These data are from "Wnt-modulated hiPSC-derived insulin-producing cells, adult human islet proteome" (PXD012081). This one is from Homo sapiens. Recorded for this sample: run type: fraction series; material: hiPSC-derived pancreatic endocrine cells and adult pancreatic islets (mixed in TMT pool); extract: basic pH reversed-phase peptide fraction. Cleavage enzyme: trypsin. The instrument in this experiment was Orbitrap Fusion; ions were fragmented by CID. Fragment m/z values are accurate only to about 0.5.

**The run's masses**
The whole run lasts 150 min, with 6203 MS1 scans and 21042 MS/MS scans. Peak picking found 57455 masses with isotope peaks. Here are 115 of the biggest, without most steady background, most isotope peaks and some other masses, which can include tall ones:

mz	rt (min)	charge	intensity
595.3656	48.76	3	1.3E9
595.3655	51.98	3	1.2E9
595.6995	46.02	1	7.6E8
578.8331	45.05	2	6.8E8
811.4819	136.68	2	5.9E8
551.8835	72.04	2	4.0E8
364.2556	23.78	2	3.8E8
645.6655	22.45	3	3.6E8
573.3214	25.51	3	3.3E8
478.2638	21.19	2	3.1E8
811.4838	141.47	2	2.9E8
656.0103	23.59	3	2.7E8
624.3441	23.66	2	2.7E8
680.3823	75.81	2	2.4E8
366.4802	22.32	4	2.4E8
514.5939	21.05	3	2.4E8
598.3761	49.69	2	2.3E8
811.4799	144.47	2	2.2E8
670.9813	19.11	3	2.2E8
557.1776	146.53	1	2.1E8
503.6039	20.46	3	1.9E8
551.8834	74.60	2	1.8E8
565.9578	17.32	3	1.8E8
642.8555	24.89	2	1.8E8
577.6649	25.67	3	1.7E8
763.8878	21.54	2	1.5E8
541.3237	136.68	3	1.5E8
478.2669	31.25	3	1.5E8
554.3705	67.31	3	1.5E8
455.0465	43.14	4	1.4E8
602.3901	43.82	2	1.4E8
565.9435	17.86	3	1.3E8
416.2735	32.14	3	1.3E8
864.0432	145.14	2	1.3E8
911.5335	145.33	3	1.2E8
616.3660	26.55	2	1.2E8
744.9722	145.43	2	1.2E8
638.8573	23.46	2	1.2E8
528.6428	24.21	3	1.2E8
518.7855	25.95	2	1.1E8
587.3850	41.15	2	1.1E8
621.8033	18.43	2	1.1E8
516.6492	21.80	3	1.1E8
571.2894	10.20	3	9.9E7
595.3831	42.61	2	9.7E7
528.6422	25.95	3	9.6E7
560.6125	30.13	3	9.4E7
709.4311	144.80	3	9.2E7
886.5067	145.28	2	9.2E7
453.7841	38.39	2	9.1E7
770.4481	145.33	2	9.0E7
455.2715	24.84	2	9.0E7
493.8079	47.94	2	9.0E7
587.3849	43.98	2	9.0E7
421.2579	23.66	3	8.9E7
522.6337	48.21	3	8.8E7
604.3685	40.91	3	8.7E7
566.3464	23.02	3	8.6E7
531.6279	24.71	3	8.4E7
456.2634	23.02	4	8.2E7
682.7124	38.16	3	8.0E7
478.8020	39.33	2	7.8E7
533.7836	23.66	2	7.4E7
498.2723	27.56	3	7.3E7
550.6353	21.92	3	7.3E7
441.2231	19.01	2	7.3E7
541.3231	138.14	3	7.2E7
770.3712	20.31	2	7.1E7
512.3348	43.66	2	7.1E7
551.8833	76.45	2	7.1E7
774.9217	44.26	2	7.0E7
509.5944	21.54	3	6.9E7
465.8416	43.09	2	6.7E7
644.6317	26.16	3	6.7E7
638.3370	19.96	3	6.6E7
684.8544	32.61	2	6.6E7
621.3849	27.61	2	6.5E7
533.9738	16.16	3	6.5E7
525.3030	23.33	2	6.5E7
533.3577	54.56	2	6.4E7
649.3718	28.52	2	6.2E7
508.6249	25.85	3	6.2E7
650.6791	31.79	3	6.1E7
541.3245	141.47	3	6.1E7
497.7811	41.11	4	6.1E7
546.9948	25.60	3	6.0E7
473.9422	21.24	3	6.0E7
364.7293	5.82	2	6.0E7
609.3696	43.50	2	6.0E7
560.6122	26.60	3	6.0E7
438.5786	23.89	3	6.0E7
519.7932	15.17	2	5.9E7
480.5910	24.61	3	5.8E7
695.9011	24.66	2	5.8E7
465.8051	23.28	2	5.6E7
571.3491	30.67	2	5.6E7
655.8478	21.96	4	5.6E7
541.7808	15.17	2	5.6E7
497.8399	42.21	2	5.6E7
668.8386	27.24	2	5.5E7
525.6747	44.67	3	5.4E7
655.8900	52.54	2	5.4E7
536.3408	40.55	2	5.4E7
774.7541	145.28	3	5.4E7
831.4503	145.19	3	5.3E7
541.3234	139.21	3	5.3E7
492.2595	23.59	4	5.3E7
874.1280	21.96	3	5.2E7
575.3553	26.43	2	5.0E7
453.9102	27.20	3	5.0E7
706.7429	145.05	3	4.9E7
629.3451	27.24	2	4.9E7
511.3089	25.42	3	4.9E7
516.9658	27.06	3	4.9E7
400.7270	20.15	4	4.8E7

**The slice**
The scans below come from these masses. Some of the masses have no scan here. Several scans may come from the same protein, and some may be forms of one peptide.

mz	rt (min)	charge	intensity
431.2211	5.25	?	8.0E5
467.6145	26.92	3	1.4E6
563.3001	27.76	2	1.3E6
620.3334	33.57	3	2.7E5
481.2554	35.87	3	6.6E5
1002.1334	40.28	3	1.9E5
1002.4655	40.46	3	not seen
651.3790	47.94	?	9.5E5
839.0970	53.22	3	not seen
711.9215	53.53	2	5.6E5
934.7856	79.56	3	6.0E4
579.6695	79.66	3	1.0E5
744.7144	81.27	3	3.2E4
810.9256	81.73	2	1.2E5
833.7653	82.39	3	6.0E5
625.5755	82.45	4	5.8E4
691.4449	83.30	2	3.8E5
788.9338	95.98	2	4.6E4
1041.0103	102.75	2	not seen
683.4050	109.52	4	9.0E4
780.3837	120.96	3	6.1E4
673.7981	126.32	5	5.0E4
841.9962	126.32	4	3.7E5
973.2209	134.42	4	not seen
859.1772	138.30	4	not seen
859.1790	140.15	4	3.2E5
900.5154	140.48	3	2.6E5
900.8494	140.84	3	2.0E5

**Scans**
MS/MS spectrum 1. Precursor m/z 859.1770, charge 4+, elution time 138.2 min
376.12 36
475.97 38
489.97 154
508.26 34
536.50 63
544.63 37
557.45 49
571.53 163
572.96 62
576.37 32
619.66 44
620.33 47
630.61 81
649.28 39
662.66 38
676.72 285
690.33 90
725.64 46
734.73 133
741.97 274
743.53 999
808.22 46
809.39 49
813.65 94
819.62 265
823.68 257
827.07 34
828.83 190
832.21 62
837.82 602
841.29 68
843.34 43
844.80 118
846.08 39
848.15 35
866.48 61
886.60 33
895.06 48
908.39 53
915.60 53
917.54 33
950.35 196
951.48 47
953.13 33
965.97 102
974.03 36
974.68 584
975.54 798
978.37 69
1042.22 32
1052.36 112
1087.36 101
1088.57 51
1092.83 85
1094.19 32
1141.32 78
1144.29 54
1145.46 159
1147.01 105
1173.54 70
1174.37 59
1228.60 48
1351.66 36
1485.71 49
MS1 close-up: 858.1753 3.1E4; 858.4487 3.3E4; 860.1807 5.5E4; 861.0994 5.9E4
Identified fragments: y4 = 576.37, y5 = 690.33, y7 = 950.35, y8 = 1087.36, y10^2+ = 630.61, y12 = 1485.71, y12^2+ = 743.53, y15^2+ = 895.06, y19^2+ = 1147.01, y20^2+ = 1228.60, y20^3+ = 819.62, b4 = 978.37, b5^2+ = 571.53, b7 = 1351.66, b7^2+ = 676.72, b8^2+ = 741.97, b9^2+ = 823.68, b11^2+ = 917.54, b12^2+ = 974.68, b15^2+ = 1145.46, b17^3+ = 828.83, b12-H2O^2+ = 965.97, b4^2+ or y12-H2O^3+ = 489.97, y12-NH3^2+ or y12-H2O^2+ = 734.73, y7 isotope = 951.48
Shortlist:
1. [TMT6plex]-YK[TMT6plex]VEYPIMYSTDPEN[Deamidated]GHIFNC[Carbamidomethyl]IQR | very likely

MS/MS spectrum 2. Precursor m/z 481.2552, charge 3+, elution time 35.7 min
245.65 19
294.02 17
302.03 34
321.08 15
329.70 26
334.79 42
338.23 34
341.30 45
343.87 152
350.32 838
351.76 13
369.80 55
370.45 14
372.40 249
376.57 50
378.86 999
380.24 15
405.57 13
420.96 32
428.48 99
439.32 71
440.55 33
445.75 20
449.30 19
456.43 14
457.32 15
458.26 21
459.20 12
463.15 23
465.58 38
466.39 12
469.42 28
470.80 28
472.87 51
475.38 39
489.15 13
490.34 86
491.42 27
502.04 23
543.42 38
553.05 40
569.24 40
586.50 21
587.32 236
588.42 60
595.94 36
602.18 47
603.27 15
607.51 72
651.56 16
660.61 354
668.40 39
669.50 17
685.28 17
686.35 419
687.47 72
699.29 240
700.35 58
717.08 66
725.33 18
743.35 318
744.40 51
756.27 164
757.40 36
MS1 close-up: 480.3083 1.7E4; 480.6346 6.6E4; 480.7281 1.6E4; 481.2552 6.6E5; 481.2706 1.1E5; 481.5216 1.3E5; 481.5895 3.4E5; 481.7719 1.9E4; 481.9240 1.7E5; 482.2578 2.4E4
Identified fragments: y2 = 338.23, y3 = 439.32, y4 = 602.18, y5 = 699.29, y5^2+ = 350.32, y6 = 756.27, y6^2+ = 378.86, y7^2+ = 428.48, b2 = 458.26, b3 = 587.32, b4 = 686.35, b4^2+ = 343.87, b5 = 743.35, b5^2+ = 372.40, b3-H2O = 569.24, b3 isotope = 588.42, y4 isotope = 603.27, b4 isotope = 687.47, y5 isotope = 700.35, b5 isotope = 744.40, y6 isotope = 757.40
Shortlist:
1. [TMT6plex]-VEEVGPYTYR | near certain

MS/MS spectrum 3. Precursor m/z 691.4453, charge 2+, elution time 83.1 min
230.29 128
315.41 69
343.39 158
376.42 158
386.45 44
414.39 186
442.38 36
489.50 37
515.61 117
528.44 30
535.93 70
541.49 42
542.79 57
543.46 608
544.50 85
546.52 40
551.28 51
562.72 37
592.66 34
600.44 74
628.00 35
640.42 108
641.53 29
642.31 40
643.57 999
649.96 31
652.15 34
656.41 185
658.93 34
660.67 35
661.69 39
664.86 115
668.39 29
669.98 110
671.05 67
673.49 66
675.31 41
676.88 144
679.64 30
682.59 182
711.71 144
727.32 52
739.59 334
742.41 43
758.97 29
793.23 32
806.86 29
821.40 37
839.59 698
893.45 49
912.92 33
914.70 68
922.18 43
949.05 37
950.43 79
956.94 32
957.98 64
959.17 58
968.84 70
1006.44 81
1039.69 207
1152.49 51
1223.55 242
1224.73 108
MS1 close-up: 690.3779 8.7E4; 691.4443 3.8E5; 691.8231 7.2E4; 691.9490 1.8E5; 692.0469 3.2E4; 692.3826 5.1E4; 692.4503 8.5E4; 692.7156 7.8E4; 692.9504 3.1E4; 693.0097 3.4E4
Identified fragments: y1 = 376.42, y2 = 489.50, y3 = 546.52, y4 = 643.57, y6 = 839.59, y7 = 968.84, y8 = 1039.69, b1 = 343.39, b2 = 414.39, b3 = 543.46, b4 = 640.42, b5 = 739.59, y3-H2O = 528.44, a1 = 315.41, a2 = 386.45, precursor-H2O^2+ = 682.59, b3 isotope = 544.50, b4 isotope = 641.53
Shortlist:
1. [TMT6plex]-LAEPVPGIK[TMT6plex] | near certain

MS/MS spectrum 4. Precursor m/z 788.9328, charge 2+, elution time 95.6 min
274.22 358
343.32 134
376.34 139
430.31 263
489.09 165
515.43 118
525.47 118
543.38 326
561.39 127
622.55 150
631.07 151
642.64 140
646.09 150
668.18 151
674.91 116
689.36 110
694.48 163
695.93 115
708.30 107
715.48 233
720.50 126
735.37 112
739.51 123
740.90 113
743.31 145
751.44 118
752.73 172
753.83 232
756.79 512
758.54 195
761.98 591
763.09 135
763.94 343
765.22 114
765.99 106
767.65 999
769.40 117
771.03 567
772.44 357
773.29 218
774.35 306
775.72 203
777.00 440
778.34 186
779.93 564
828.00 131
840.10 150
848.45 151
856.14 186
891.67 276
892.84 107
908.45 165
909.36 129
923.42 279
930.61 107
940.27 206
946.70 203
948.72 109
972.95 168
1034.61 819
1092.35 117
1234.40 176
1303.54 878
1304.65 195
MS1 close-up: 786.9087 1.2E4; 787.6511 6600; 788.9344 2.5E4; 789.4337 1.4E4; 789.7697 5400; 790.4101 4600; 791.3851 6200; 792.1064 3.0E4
Identified fragments: y2 = 274.22, y9 = 1034.61, b1 = 343.32, b2 = 430.31, b3 = 543.38, b10 = 1303.54, b3-H2O = 525.47, b4-H2O = 622.55, a3 = 515.43, a5 = 772.44, precursor-H2O^2+ = 779.93, b10 isotope = 1304.65
Shortlist:
1. [TMT6plex]-LSIPC[Carbamidomethyl]SSITDVR | very likely

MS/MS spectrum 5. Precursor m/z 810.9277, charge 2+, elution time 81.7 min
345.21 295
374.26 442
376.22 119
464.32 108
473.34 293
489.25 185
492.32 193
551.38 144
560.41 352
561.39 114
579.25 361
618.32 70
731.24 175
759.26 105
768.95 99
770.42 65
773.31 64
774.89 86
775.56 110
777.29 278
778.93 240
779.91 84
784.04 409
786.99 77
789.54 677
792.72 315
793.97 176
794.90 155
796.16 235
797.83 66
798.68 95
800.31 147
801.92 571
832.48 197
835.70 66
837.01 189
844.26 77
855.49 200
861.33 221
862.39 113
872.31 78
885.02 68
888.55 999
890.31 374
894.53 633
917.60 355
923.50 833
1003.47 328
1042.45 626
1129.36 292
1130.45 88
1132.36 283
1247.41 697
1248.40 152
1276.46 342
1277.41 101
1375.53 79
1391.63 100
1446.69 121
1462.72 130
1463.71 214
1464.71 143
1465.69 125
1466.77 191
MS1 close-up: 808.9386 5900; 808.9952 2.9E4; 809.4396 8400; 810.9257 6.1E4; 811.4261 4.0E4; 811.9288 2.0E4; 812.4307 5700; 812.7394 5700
Identified fragments: y3 = 374.26, y4 = 489.25, y5 = 618.32, y6 = 731.24, y7 = 844.26, y8^2+ = 473.34, y9 = 1042.45, y10 = 1129.36, y11 = 1276.46, b1 = 345.21, b2 = 492.32, b3 = 579.25, b5 = 777.29, b6 = 890.31, b7 = 1003.47, b8 = 1132.36, b9 = 1247.41, b10 = 1375.53, b11 = 1446.69, b5-H2O = 759.26, b6-H2O = 872.31, a3 = 551.38, a2 or y8-H2O^2+ = 464.32, precursor-H2O^2+ = 801.92, y10 isotope = 1130.45, b9 isotope = 1248.40, y11 isotope = 1277.41
Shortlist:
1. [TMT6plex]-DFSPTIIEDQAR | near certain

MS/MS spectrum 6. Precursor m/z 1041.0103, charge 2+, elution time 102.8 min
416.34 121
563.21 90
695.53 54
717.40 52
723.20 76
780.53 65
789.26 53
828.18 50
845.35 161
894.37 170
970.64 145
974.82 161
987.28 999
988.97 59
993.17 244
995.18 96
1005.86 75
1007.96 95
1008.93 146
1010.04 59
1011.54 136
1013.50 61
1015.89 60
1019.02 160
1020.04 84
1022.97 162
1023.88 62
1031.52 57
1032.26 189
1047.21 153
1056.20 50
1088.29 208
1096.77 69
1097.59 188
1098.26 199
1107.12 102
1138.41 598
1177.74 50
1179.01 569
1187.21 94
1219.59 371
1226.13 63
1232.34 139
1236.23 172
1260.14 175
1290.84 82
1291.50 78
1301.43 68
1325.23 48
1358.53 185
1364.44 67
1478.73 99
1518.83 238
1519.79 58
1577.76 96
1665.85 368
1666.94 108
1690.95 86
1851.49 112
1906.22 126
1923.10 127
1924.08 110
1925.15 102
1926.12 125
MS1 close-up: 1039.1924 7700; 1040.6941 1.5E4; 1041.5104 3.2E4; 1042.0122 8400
Identified fragments: y6 = 717.40, y7 = 845.35, y9 = 1088.29, y11 = 1301.43, y12 = 1358.53, y13 = 1518.83, y14 = 1665.85, b1 = 416.34, b2 = 563.21, b3 = 723.20, b5 = 894.37, b6 = 993.17, b8 = 1236.23, b9 = 1364.44, b10 = 1478.73, b11 = 1577.76, b12 = 1690.95, y7-NH3 = 828.18, b8-NH3 = 1219.59, y13 isotope = 1519.79, y14 isotope = 1666.94
Shortlist:
1. [TMT6plex]-WFC[Carbamidomethyl]GNVNEQNVLSER | near certain

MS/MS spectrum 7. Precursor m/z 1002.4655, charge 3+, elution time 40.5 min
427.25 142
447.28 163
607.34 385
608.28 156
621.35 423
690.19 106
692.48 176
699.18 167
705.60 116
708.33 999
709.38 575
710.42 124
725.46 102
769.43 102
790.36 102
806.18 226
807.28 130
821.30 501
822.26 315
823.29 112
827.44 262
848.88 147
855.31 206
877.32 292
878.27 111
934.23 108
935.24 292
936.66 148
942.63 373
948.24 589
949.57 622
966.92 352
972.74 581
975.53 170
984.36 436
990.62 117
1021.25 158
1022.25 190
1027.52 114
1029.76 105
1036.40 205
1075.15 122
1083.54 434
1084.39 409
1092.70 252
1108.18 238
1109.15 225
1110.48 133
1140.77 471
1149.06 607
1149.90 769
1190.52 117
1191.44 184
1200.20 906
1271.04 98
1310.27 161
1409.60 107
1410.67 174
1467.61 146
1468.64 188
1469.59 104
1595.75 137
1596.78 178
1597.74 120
Identified fragments: y2 = 447.28, y3 = 607.34, y4 = 708.33, y5 = 821.30, y6 = 934.23, y7 = 1021.25, y11 = 1409.60, y12^2+ = 769.43, y14^2+ = 848.88, y16^2+ = 949.57, y17^2+ = 1029.76, b6 = 806.18, b7 = 877.32, b8 = 948.24, b9 = 1108.18, b11 = 1310.27, b12^2+ = 699.18, b13 = 1468.64, b15^2+ = 827.44, b19^2+ = 1036.40, b20^2+ = 1092.70, b21^2+ = 1149.90, b22^2+ = 1200.20, b19-H2O^2+ = 1027.52, b23-H2O^2+ = 1271.04, y4-H2O or b12-H2O^2+ = 690.19, y3 isotope = 608.28, y4 isotope = 709.38, b6 isotope = 807.28, y5 isotope = 822.26, b7 isotope = 878.27, b13 isotope = 1469.59
Shortlist:
1. [TMT6plex]-GGSC[Carbamidomethyl]SQAAC[Carbamidomethyl]SN[Deamidated]SAQGSDESLITC[Carbamidomethyl]K[TMT6plex]A | likely
2. [TMT6plex]-GGSC[Carbamidomethyl]SQAAC[Carbamidomethyl]SNSAQGSDESLITC[Carbamidomethyl]K[TMT6plex]A as its M+1 isotope | long shot
3. [TMT6plex]-GGSC[Carbamidomethyl]SQAAC[Carbamidomethyl]SNSAQ[Deamidated]GSDESLITC[Carbamidomethyl]K[TMT6plex]A | long shot
4. [TMT6plex]-GGSC[Carbamidomethyl]SQ[Deamidated]AAC[Carbamidomethyl]SNSAQGSDESLITC[Carbamidomethyl]K[TMT6plex]A | long shot

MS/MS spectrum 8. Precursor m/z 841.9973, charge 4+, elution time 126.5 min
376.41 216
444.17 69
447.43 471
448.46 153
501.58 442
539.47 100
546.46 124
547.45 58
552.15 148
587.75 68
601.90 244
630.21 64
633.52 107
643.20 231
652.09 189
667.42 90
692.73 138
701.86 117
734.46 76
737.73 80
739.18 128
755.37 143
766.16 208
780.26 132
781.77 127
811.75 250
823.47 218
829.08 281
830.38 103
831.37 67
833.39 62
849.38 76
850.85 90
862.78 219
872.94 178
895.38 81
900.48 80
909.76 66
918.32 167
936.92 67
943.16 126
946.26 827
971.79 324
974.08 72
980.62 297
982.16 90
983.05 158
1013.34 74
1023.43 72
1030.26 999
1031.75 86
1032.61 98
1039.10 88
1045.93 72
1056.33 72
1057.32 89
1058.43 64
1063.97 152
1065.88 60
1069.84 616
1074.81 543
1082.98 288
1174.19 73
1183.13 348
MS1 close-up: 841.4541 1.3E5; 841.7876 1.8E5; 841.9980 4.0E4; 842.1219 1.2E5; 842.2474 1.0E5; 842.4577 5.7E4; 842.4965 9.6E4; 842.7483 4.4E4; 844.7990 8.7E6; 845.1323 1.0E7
Identified fragments: y1 = 376.41, y2 = 539.47, y3 = 667.42, y4 = 780.26, y9^2+ = 811.75, y11^2+ = 918.32, y12^2+ = 983.05, y14^2+ = 1082.98, y16^2+ = 1183.13, b5^2+ = 501.58, b6^2+ = 552.15, b8^2+ = 652.09, b10^2+ = 766.16, b12^2+ = 872.94, b15^3+ = 781.77, b17^3+ = 862.78, b19^3+ = 943.16, y15^3+ or y8^2+ = 755.37
Shortlist:
1. [TMT6plex]-VK[TMT6plex]AEDTVTVENVLK[TMT6plex]QNELQYK[TMT6plex] | near certain

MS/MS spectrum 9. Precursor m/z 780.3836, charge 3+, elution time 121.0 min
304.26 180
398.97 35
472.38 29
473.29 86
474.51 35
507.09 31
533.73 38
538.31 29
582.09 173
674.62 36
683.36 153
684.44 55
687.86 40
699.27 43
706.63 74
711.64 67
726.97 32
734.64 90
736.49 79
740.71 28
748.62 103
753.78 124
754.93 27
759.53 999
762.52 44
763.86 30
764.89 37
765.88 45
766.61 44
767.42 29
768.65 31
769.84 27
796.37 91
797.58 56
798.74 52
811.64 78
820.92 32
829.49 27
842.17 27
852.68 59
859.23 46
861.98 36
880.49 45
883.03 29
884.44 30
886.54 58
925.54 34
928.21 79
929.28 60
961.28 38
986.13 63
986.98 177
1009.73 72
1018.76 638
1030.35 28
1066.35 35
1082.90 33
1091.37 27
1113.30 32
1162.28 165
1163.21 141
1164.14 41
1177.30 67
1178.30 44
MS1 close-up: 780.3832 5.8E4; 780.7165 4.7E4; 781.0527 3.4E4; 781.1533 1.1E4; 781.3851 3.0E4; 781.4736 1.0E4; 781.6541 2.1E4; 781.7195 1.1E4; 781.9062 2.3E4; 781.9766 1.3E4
Identified fragments: y2 = 304.26, y7 = 928.21, y9 = 1162.28, y9^2+ = 582.09, b3 = 473.29, b5 = 683.36, b6 = 796.37, b8 = 1030.35, b16^2+ = 1018.76, b17^2+ = 1082.90, b5 isotope = 684.44, y7 isotope = 929.28, y9 isotope = 1163.21
Shortlist:
1. [TMT6plex]-N[Deamidated]GAPIIM[Oxidation]SFPHFYQADER | very likely

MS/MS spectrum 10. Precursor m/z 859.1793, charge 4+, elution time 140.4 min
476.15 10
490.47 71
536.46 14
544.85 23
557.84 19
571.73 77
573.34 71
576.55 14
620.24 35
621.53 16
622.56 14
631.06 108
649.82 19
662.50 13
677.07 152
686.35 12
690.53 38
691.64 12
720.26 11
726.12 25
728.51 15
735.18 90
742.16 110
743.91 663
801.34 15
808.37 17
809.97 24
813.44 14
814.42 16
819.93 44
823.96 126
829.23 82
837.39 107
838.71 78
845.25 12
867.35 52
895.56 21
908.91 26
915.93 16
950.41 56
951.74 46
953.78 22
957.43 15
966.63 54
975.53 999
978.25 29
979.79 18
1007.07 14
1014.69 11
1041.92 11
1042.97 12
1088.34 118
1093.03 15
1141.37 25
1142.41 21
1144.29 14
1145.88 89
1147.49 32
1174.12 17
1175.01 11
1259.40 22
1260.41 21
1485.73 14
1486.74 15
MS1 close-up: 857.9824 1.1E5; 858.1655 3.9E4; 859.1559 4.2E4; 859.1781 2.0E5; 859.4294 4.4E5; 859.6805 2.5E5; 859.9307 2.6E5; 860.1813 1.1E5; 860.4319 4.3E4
Identified fragments: y5 = 690.53, y6 = 837.39, y7 = 950.41, y10 = 1259.40, b8^2+ = 742.16, b14^2+ = 1088.34, b15^2+ = 1145.88, b17^3+ = 829.23, y12-NH3^2+ = 735.18, y5 isotope = 691.64, y10 isotope = 1260.41
Shortlist:
1. [TMT6plex]-YK[TMT6plex]VEYPIMYSTDPEN[Deamidated]GHIFNC[Carbamidomethyl]IQR | long shot

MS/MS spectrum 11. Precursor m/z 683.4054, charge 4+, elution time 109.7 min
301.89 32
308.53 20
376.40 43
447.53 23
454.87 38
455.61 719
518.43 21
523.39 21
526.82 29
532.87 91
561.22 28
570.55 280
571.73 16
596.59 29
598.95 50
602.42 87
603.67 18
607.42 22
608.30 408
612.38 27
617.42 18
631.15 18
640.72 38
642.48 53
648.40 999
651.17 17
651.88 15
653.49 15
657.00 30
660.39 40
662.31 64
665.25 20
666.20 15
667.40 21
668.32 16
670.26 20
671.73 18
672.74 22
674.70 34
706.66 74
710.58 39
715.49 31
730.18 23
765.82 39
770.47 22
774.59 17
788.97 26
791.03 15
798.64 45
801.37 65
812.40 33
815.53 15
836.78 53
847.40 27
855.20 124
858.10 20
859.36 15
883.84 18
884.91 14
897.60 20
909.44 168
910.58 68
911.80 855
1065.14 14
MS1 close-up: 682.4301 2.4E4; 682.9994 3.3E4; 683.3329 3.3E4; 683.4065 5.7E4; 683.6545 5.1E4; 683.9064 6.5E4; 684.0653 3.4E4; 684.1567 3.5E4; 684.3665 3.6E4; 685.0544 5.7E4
Identified fragments: y1 = 376.40, y3 = 602.42, y4 = 715.49, y5 = 812.40, y6 = 909.44, y6^2+ = 455.61, b9^2+ = 730.18, b10^2+ = 798.64, b10^3+ = 532.87, b11^2+ = 855.20, b11^3+ = 570.55, b12^2+ = 911.80, b12^3+ = 608.30, y6 isotope = 910.58
Shortlist:
1. [TMT6plex]-SK[TMT6plex]LEESQPTHLIPPLPEK[TMT6plex] | near certain

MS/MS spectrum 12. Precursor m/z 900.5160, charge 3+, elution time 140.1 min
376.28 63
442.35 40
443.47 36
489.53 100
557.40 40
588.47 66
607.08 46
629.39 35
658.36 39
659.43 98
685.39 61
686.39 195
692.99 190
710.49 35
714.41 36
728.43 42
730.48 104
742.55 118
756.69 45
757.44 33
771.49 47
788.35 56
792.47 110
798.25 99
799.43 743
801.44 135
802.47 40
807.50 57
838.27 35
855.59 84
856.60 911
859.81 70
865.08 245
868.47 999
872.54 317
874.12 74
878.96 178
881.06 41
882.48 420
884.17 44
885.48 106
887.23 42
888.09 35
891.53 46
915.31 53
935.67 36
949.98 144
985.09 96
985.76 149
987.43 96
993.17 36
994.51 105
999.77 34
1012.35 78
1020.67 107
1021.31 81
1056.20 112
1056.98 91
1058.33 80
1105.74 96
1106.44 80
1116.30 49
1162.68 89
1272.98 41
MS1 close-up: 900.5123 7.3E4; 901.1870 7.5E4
Identified fragments: y1 = 376.28, y2 = 489.53, y3 = 588.47, y4 = 659.43, y5 = 730.48, y6 = 801.44, y7 = 987.43, y11^2+ = 658.36, b7^2+ = 607.08, b9^2+ = 692.99, b10^2+ = 728.43, b12^2+ = 792.47, b13^2+ = 856.60, b15^2+ = 985.76, b16^2+ = 1021.31, b18^2+ = 1106.44, b19^2+ = 1162.68, b5-H2O = 994.51, b14^2+ or y17^2+ = 949.98
Shortlist:
1. [TMT6plex]-K[TMT6plex]SQLPAEGDAGAEWAAAVLK[TMT6plex] | near certain

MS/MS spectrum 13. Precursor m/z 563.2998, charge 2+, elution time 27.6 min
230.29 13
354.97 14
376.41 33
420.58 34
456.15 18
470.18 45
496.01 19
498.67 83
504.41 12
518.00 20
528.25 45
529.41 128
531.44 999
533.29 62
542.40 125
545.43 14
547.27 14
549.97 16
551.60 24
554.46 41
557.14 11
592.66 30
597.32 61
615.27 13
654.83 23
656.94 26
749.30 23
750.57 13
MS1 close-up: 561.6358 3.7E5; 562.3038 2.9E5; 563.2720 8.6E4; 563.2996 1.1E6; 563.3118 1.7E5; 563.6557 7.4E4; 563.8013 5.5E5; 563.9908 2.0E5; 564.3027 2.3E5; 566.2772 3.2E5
Identified fragments: y5 = 597.32, b3 = 529.41, precursor-H2O^2+ = 554.46
Shortlist:
1. [TMT6plex]-IADM[Oxidation]GFAR | toss-up

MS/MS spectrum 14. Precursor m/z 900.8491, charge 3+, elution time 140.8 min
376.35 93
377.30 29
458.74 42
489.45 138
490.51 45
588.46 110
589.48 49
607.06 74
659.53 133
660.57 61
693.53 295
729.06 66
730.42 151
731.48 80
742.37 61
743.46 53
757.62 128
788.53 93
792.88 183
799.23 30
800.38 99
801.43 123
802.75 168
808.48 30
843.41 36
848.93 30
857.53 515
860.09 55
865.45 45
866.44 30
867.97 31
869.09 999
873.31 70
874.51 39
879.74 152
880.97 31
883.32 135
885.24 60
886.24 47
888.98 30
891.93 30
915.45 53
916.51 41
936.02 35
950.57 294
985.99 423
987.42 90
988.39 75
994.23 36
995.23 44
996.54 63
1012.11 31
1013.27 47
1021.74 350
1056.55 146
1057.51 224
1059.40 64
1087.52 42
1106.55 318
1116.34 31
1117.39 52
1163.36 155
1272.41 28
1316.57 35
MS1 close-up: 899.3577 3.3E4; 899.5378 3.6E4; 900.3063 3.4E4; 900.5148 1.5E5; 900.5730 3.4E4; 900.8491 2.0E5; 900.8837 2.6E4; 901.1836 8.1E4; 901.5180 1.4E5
Against scan 12, this peptide measures about 1.00 Da heavier. Shared peaks include that scan's b18^2+, y1, y2, y3, y4, y5, y6 and y7.
Identified fragments: y1 = 376.35, y2 = 489.45, y3 = 588.46, y4 = 659.53, y5 = 730.42, y6 = 801.43, y7 = 987.42, b9^2+ = 693.53, b10^2+ = 729.06, b11^2+ = 757.62, b12^2+ = 792.88, b13^2+ = 857.53, b14^2+ = 950.57, b15^2+ = 985.99, b16^2+ = 1021.74, b18^2+ = 1106.55, b19^2+ = 1163.36, y19^2+ or b17^2+ = 1057.51, y1 isotope = 377.30, y2 isotope = 490.51, y3 isotope = 589.48, y4 isotope = 660.57, y5 isotope = 731.48
Shortlist:
1. [TMT6plex]-K[TMT6plex]SQ[Deamidated]LPAEGDAGAEWAAAVLK[TMT6plex] | very likely

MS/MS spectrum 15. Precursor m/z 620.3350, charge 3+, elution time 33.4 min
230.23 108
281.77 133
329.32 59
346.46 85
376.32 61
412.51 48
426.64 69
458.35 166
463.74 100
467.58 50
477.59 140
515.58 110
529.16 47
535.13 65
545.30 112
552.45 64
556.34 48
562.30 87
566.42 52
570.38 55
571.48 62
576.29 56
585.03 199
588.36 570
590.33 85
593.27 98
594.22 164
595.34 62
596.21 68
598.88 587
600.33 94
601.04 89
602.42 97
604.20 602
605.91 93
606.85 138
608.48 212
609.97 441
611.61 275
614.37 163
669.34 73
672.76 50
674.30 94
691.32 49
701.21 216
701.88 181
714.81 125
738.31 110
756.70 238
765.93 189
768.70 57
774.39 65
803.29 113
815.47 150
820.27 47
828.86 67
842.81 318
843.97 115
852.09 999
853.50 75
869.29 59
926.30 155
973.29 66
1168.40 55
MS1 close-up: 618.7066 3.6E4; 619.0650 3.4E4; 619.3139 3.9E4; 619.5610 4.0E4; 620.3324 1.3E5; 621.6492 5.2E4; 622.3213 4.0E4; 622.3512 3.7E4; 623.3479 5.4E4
Identified fragments: y5 = 562.30, y5^2+ = 281.77, y6 = 691.32, y6^2+ = 346.46, y7 = 820.27, y8^2+ = 467.58, y10^2+ = 552.45, y13^2+ = 672.76, y14^2+ = 701.21, y15^2+ = 765.93, b1 = 329.32, b2 = 458.35, b5 = 669.34, b8^2+ = 463.74, b10^2+ = 585.03, b15^2+ = 842.81, y5-NH3 = 545.30, y6-NH3 = 674.30, b6-H2O = 738.31, precursor-H2O^3+ = 614.37
Shortlist:
1. [TMT6plex]-VEGPGSLGLEESGSRR | near certain

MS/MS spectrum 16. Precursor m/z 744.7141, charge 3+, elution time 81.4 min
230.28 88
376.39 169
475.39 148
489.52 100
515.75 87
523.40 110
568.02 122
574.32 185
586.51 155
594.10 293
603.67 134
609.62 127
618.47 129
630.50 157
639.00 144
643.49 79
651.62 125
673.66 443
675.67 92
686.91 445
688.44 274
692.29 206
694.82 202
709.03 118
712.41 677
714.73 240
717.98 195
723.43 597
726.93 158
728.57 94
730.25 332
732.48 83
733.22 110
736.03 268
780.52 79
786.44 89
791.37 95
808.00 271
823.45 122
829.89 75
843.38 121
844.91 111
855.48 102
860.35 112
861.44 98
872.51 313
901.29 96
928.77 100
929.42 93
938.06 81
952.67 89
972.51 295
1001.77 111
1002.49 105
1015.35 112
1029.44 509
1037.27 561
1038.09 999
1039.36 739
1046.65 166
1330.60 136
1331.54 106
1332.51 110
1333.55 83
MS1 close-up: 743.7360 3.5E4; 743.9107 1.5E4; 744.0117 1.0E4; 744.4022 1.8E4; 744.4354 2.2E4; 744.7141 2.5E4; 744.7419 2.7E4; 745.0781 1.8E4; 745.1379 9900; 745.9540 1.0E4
Identified fragments: y3 = 475.39, y5 = 673.66, y6 = 786.44, b4 = 586.51, b5 = 643.49, b8 = 972.51, b10^2+ = 609.62, b13^2+ = 780.52, b14^2+ = 829.89, b17^2+ = 1029.44
Shortlist:
1. [TMT6plex]-SVAVGAEENMNDIVVYHR | near certain

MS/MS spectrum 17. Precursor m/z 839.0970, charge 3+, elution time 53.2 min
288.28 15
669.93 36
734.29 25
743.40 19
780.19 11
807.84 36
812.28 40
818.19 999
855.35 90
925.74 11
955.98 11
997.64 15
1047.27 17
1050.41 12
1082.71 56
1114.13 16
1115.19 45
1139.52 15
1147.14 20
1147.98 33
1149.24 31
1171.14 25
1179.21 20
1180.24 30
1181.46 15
Identified fragments: y10^2+ = 734.29, y12^2+ = 855.35, b10^2+ = 812.28, b16^2+ = 1171.14
Shortlist:
1. [TMT6plex]-EVM[Oxidation]SDLEESK[TMT6plex]YQNAELR | very likely

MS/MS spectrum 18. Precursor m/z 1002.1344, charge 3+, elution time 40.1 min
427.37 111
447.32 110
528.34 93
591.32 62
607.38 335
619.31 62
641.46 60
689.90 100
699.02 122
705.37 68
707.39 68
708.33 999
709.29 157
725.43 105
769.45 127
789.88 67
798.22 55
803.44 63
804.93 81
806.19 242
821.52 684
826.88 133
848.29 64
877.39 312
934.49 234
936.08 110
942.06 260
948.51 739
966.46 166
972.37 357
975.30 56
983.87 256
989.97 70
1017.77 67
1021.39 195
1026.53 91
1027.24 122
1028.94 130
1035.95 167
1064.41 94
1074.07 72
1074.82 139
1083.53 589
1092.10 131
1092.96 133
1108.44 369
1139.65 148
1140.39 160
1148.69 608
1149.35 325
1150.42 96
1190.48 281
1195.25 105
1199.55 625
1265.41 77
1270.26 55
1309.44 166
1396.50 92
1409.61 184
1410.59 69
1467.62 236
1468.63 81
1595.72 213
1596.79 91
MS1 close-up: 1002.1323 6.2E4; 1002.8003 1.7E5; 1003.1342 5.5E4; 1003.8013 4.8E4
Identified fragments: y2 = 447.32, y3 = 607.38, y4 = 708.33, y5 = 821.52, y6 = 934.49, y7 = 1021.39, y9 = 1265.41, y11 = 1409.61, y11^2+ = 705.37, y12^2+ = 769.45, y13^2+ = 804.93, y14^2+ = 848.29, y17^2+ = 1028.94, y18^2+ = 1064.41, b4 = 591.32, b6 = 806.19, b7 = 877.39, b8 = 948.51, b9 = 1108.44, b11 = 1309.44, b12 = 1396.50, b12^2+ = 699.02, b13 = 1467.62, b14 = 1595.72, b14^2+ = 798.22, b15^2+ = 826.88, b19^2+ = 1035.95, b20^2+ = 1092.96, b21^2+ = 1148.69, b22^2+ = 1199.55, y5-H2O = 803.44, b12-H2O^2+ = 689.90, b13-H2O^2+ = 725.43, b20-H2O^2+ = 1083.53, b22-H2O^2+ = 1190.48, y4 isotope = 709.29, y11 isotope = 1410.59, b13 isotope = 1468.63, b14 isotope = 1596.79
Shortlist:
1. [TMT6plex]-GGSC[Carbamidomethyl]SQAAC[Carbamidomethyl]SNSAQGSDESLITC[Carbamidomethyl]K[TMT6plex]A | near certain

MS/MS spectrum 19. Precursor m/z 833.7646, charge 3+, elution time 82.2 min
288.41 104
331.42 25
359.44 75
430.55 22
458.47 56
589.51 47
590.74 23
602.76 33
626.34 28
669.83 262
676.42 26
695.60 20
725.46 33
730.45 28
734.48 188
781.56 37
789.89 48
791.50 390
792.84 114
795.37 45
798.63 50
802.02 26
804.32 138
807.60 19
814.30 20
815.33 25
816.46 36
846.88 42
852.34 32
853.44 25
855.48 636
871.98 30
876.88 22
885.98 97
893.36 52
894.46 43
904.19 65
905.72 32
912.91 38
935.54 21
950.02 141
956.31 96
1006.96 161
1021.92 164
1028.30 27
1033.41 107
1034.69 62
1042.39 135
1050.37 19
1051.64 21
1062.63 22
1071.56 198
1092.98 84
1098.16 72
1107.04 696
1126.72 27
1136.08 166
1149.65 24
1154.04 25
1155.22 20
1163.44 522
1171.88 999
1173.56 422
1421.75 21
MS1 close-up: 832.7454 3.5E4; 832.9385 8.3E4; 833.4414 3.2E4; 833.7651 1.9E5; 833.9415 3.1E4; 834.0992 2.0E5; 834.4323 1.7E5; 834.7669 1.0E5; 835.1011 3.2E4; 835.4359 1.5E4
Identified fragments: y2 = 288.41, y6 = 730.45, y7 = 893.36, y9^2+ = 669.83, y11^2+ = 798.63, y13^2+ = 912.91, y14^2+ = 956.31, y15^2+ = 1021.92, b1 = 359.44, b2 = 458.47, b3 = 589.51, b4 = 676.42, b5 = 791.50, b10^2+ = 804.32, b13^2+ = 1006.96, b14^2+ = 1042.39, b15^2+ = 1107.04, b16^2+ = 1163.44, a1 = 331.42, b7 or b14-H2O^2+ = 1033.41
Shortlist:
1. [TMT6plex]-EVMSDLEESK[TMT6plex]YQNAELR | near certain

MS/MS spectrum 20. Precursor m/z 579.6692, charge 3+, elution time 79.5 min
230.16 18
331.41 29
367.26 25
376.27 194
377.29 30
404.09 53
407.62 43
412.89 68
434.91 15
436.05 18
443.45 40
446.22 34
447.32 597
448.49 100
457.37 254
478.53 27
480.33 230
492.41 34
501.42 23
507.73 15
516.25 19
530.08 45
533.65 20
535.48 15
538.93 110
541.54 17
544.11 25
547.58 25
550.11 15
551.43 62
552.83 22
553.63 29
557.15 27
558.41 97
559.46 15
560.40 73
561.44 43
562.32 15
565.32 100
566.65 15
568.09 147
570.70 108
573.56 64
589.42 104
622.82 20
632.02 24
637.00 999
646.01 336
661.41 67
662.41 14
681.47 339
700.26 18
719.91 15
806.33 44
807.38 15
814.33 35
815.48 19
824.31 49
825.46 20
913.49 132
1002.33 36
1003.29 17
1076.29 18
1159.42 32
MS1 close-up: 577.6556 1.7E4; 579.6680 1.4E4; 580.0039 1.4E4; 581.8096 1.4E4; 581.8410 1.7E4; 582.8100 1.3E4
Identified fragments: y1 = 376.27, y2 = 447.32, y3 = 560.40, y4 = 661.41, y4^2+ = 331.41, y5^2+ = 412.89, b5 = 814.33, b5^2+ = 407.62, b6 = 913.49, b6^2+ = 457.37, b7^2+ = 538.93, b8^2+ = 589.42, b9^2+ = 646.01, b10^2+ = 681.47, b9-H2O^2+ = 637.00, a3 = 558.41, y1 isotope = 377.29, y2 isotope = 448.49, y4 isotope = 662.41, b5 isotope = 815.48
Shortlist:
1. [TMT6plex]-LQN[Deamidated]NNVYTIAK[TMT6plex] | toss-up
2. [TMT6plex]-LQNN[Deamidated]NVYTIAK[TMT6plex] | toss-up
3. [TMT6plex]-LQ[Deamidated]NNNVYTIAK[TMT6plex] | long shot
4. [TMT6plex]-LQNNN[Deamidated]VYTIAK[TMT6plex] | long shot
Too few site-determining ions to place the modification firmly.

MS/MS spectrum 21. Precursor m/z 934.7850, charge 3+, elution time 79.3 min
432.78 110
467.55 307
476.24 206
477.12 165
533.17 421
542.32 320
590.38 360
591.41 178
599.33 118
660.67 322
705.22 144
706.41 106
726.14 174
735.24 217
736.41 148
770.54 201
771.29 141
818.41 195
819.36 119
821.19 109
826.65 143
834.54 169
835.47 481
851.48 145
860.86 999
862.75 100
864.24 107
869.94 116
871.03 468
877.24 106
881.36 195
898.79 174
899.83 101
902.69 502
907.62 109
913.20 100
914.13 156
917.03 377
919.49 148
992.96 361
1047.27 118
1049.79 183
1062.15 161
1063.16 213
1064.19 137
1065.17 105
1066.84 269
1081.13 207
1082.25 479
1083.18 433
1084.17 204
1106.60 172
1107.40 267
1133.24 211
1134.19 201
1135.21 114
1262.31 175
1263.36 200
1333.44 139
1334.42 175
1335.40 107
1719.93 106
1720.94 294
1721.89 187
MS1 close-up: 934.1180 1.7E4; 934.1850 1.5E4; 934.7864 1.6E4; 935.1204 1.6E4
Identified fragments: y4 = 476.24, y5 = 533.17, y6 = 590.38, y7 = 705.22, y8 = 818.41, y10 = 1062.15, y11 = 1133.24, y13 = 1333.44, y17^2+ = 860.86, b3 = 599.33, b7^2+ = 542.32, b13^2+ = 835.47, b14^2+ = 871.03, b16^2+ = 992.96, b17^2+ = 1049.79, b18^2+ = 1107.40, y17-H2O^2+ = 851.48, y18-H2O^2+ = 917.03, y9^2+ or b6-H2O^2+ = 467.55, b11^2+ or y21^3+ = 735.24, y12 or b22-H2O^2+ = 1262.31, y6 isotope = 591.41, y8 isotope = 819.36
Shortlist:
1. [TMT6plex]-LQQHQ[Deamidated]SMPGTMAEAEDLDGGTLSR | toss-up
2. [TMT6plex]-LQQHQSMPGTMAEAEDLDGGTLSR as its M+1 isotope | long shot
A deamidated peptide is hard to tell from a heavier isotope of the unmodified one.

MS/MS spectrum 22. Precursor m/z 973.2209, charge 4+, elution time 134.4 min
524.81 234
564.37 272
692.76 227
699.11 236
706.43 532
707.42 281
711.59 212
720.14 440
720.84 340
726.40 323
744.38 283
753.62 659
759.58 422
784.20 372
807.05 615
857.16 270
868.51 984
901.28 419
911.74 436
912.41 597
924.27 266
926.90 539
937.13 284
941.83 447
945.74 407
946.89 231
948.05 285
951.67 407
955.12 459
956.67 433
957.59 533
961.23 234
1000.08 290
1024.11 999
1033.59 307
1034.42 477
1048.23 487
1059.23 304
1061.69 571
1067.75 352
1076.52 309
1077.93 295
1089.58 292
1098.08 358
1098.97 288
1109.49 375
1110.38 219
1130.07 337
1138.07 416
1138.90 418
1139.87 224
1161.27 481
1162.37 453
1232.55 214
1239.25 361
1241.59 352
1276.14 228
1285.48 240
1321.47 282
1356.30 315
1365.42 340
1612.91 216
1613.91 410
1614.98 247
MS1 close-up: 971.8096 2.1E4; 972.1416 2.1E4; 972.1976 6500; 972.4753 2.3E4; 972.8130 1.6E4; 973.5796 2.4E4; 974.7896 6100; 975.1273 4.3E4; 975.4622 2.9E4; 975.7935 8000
Identified fragments: y15^2+ = 911.74, y21^2+ = 1241.59, y22^2+ = 1285.48, y22^3+ = 857.16, y23^2+ = 1365.42, y24^3+ = 948.05, b6 = 901.28, b7 = 1048.23, b7^2+ = 524.81, b8 = 1161.27, b9 = 1321.47, b16^2+ = 1034.42, b17^2+ = 1077.93, b26^2+ = 1613.91, y21-H2O^2+ = 1232.55, y22-H2O^2+ = 1276.14
Shortlist:
1. [TMT6plex]-EVVTDQFLC[Carbamidomethyl]SGTQEDESPC[Carbamidomethyl]K[TMT6plex]GESGGAVFLER | very likely

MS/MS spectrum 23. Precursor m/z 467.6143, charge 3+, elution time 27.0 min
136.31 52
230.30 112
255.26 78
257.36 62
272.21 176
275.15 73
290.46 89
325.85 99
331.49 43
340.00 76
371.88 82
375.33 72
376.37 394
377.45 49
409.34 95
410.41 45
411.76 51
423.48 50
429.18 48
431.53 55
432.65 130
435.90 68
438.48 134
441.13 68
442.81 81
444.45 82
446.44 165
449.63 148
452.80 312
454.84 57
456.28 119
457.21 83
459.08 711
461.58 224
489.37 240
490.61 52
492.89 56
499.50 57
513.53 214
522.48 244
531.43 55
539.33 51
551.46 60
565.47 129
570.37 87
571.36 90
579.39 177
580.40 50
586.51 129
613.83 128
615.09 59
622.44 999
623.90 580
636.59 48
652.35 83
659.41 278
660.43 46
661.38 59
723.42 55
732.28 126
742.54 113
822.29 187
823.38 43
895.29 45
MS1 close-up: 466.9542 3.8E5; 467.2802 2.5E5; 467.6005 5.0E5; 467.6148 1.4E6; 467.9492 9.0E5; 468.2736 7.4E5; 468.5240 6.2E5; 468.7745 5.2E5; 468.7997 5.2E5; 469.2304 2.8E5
Identified fragments: y1 = 376.37, y2 = 489.37, y3 = 652.35, y4 = 723.42, b2^2+ = 275.15, b4^2+ = 375.33, b6^2+ = 513.53, b3-NH3 = 661.38, y1 isotope = 377.45
Shortlist:
1. [TMT6plex]-YREAYLK[TMT6plex] | very likely
2. [TMT6plex]-ESFRYLK[TMT6plex] | long shot
More than one peptide fits the precursor and some of the fragments.

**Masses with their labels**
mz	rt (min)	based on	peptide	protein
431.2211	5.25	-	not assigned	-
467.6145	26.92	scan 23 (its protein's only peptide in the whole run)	[TMT6plex]-YREAYLK[TMT6plex]	KRR1 (rests on one peptide)
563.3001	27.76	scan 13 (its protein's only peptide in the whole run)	[TMT6plex]-IADM[Oxidation]GFAR (uncertain)	CDK8 (or a close relative), if the peptide is right (rests on one peptide)
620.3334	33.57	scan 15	[TMT6plex]-VEGPGSLGLEESGSRR	PPP1R8
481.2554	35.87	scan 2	[TMT6plex]-VEEVGPYTYR	SCARB2
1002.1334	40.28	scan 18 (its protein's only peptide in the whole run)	[TMT6plex]-GGSC[Carbamidomethyl]SQAAC[Carbamidomethyl]SNSAQGSDESLITC[Carbamidomethyl]K[TMT6plex]A	HLA-C (rests on one peptide)
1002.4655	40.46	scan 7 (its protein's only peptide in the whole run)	[TMT6plex]-GGSC[Carbamidomethyl]SQAAC[Carbamidomethyl]SN[Deamidated]SAQGSDESLITC[Carbamidomethyl]K[TMT6plex]A (modification uncertain)	HLA-C (rests on one peptide)
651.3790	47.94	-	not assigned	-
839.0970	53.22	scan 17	[TMT6plex]-EVM[Oxidation]SDLEESK[TMT6plex]YQNAELR	AMPD2
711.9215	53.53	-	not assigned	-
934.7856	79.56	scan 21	[TMT6plex]-LQQHQ[Deamidated]SMPGTMAEAEDLDGGTLSR (only a guess)	EXOC1, if the peptide is right
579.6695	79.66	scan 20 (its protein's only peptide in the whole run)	[TMT6plex]-LQN[Deamidated]NNVYTIAK[TMT6plex] (site uncertain)	AP2B1 (rests on one peptide)
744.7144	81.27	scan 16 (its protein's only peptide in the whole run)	[TMT6plex]-SVAVGAEENMNDIVVYHR	KANK1 (rests on one peptide)
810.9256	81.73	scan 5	[TMT6plex]-DFSPTIIEDQAR	TUT7
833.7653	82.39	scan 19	[TMT6plex]-EVMSDLEESK[TMT6plex]YQNAELR	AMPD2
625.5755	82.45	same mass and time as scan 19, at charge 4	[TMT6plex]-EVMSDLEESK[TMT6plex]YQNAELR	AMPD2
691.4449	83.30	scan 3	[TMT6plex]-LAEPVPGIK[TMT6plex]	UBE2N (or a close relative)
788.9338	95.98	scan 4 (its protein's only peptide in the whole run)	[TMT6plex]-LSIPC[Carbamidomethyl]SSITDVR	SH2B1 (rests on one peptide)
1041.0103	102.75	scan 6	[TMT6plex]-WFC[Carbamidomethyl]GNVNEQNVLSER	HAUS3
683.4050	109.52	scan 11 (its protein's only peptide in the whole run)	[TMT6plex]-SK[TMT6plex]LEESQPTHLIPPLPEK[TMT6plex]	SNX30 (rests on one peptide)
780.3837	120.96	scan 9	[TMT6plex]-N[Deamidated]GAPIIM[Oxidation]SFPHFYQADER	SCARB2
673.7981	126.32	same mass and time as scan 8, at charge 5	[TMT6plex]-VK[TMT6plex]AEDTVTVENVLK[TMT6plex]QNELQYK[TMT6plex]	CPB1
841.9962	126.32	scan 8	[TMT6plex]-VK[TMT6plex]AEDTVTVENVLK[TMT6plex]QNELQYK[TMT6plex]	CPB1
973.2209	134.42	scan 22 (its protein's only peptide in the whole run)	[TMT6plex]-EVVTDQFLC[Carbamidomethyl]SGTQEDESPC[Carbamidomethyl]K[TMT6plex]GESGGAVFLER	C2 (rests on one peptide)
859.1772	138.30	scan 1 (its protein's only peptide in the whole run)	[TMT6plex]-YK[TMT6plex]VEYPIMYSTDPEN[Deamidated]GHIFNC[Carbamidomethyl]IQR	MGST3 (rests on one peptide)
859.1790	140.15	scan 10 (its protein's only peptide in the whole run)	[TMT6plex]-YK[TMT6plex]VEYPIMYSTDPEN[Deamidated]GHIFNC[Carbamidomethyl]IQR (only a guess)	MGST3, if the peptide is right (rests on one peptide)
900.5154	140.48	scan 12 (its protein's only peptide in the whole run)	[TMT6plex]-K[TMT6plex]SQLPAEGDAGAEWAAAVLK[TMT6plex]	MDC1 (rests on one peptide)
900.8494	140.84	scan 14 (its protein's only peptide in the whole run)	[TMT6plex]-K[TMT6plex]SQ[Deamidated]LPAEGDAGAEWAAAVLK[TMT6plex]	MDC1 (rests on one peptide)

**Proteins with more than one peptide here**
- Scans 2 and 9: 2 peptides of Lysosome membrane protein 2 (SCARB2, Q14108). These scans cover residues 83-92 and 331-348 of its 478 residues.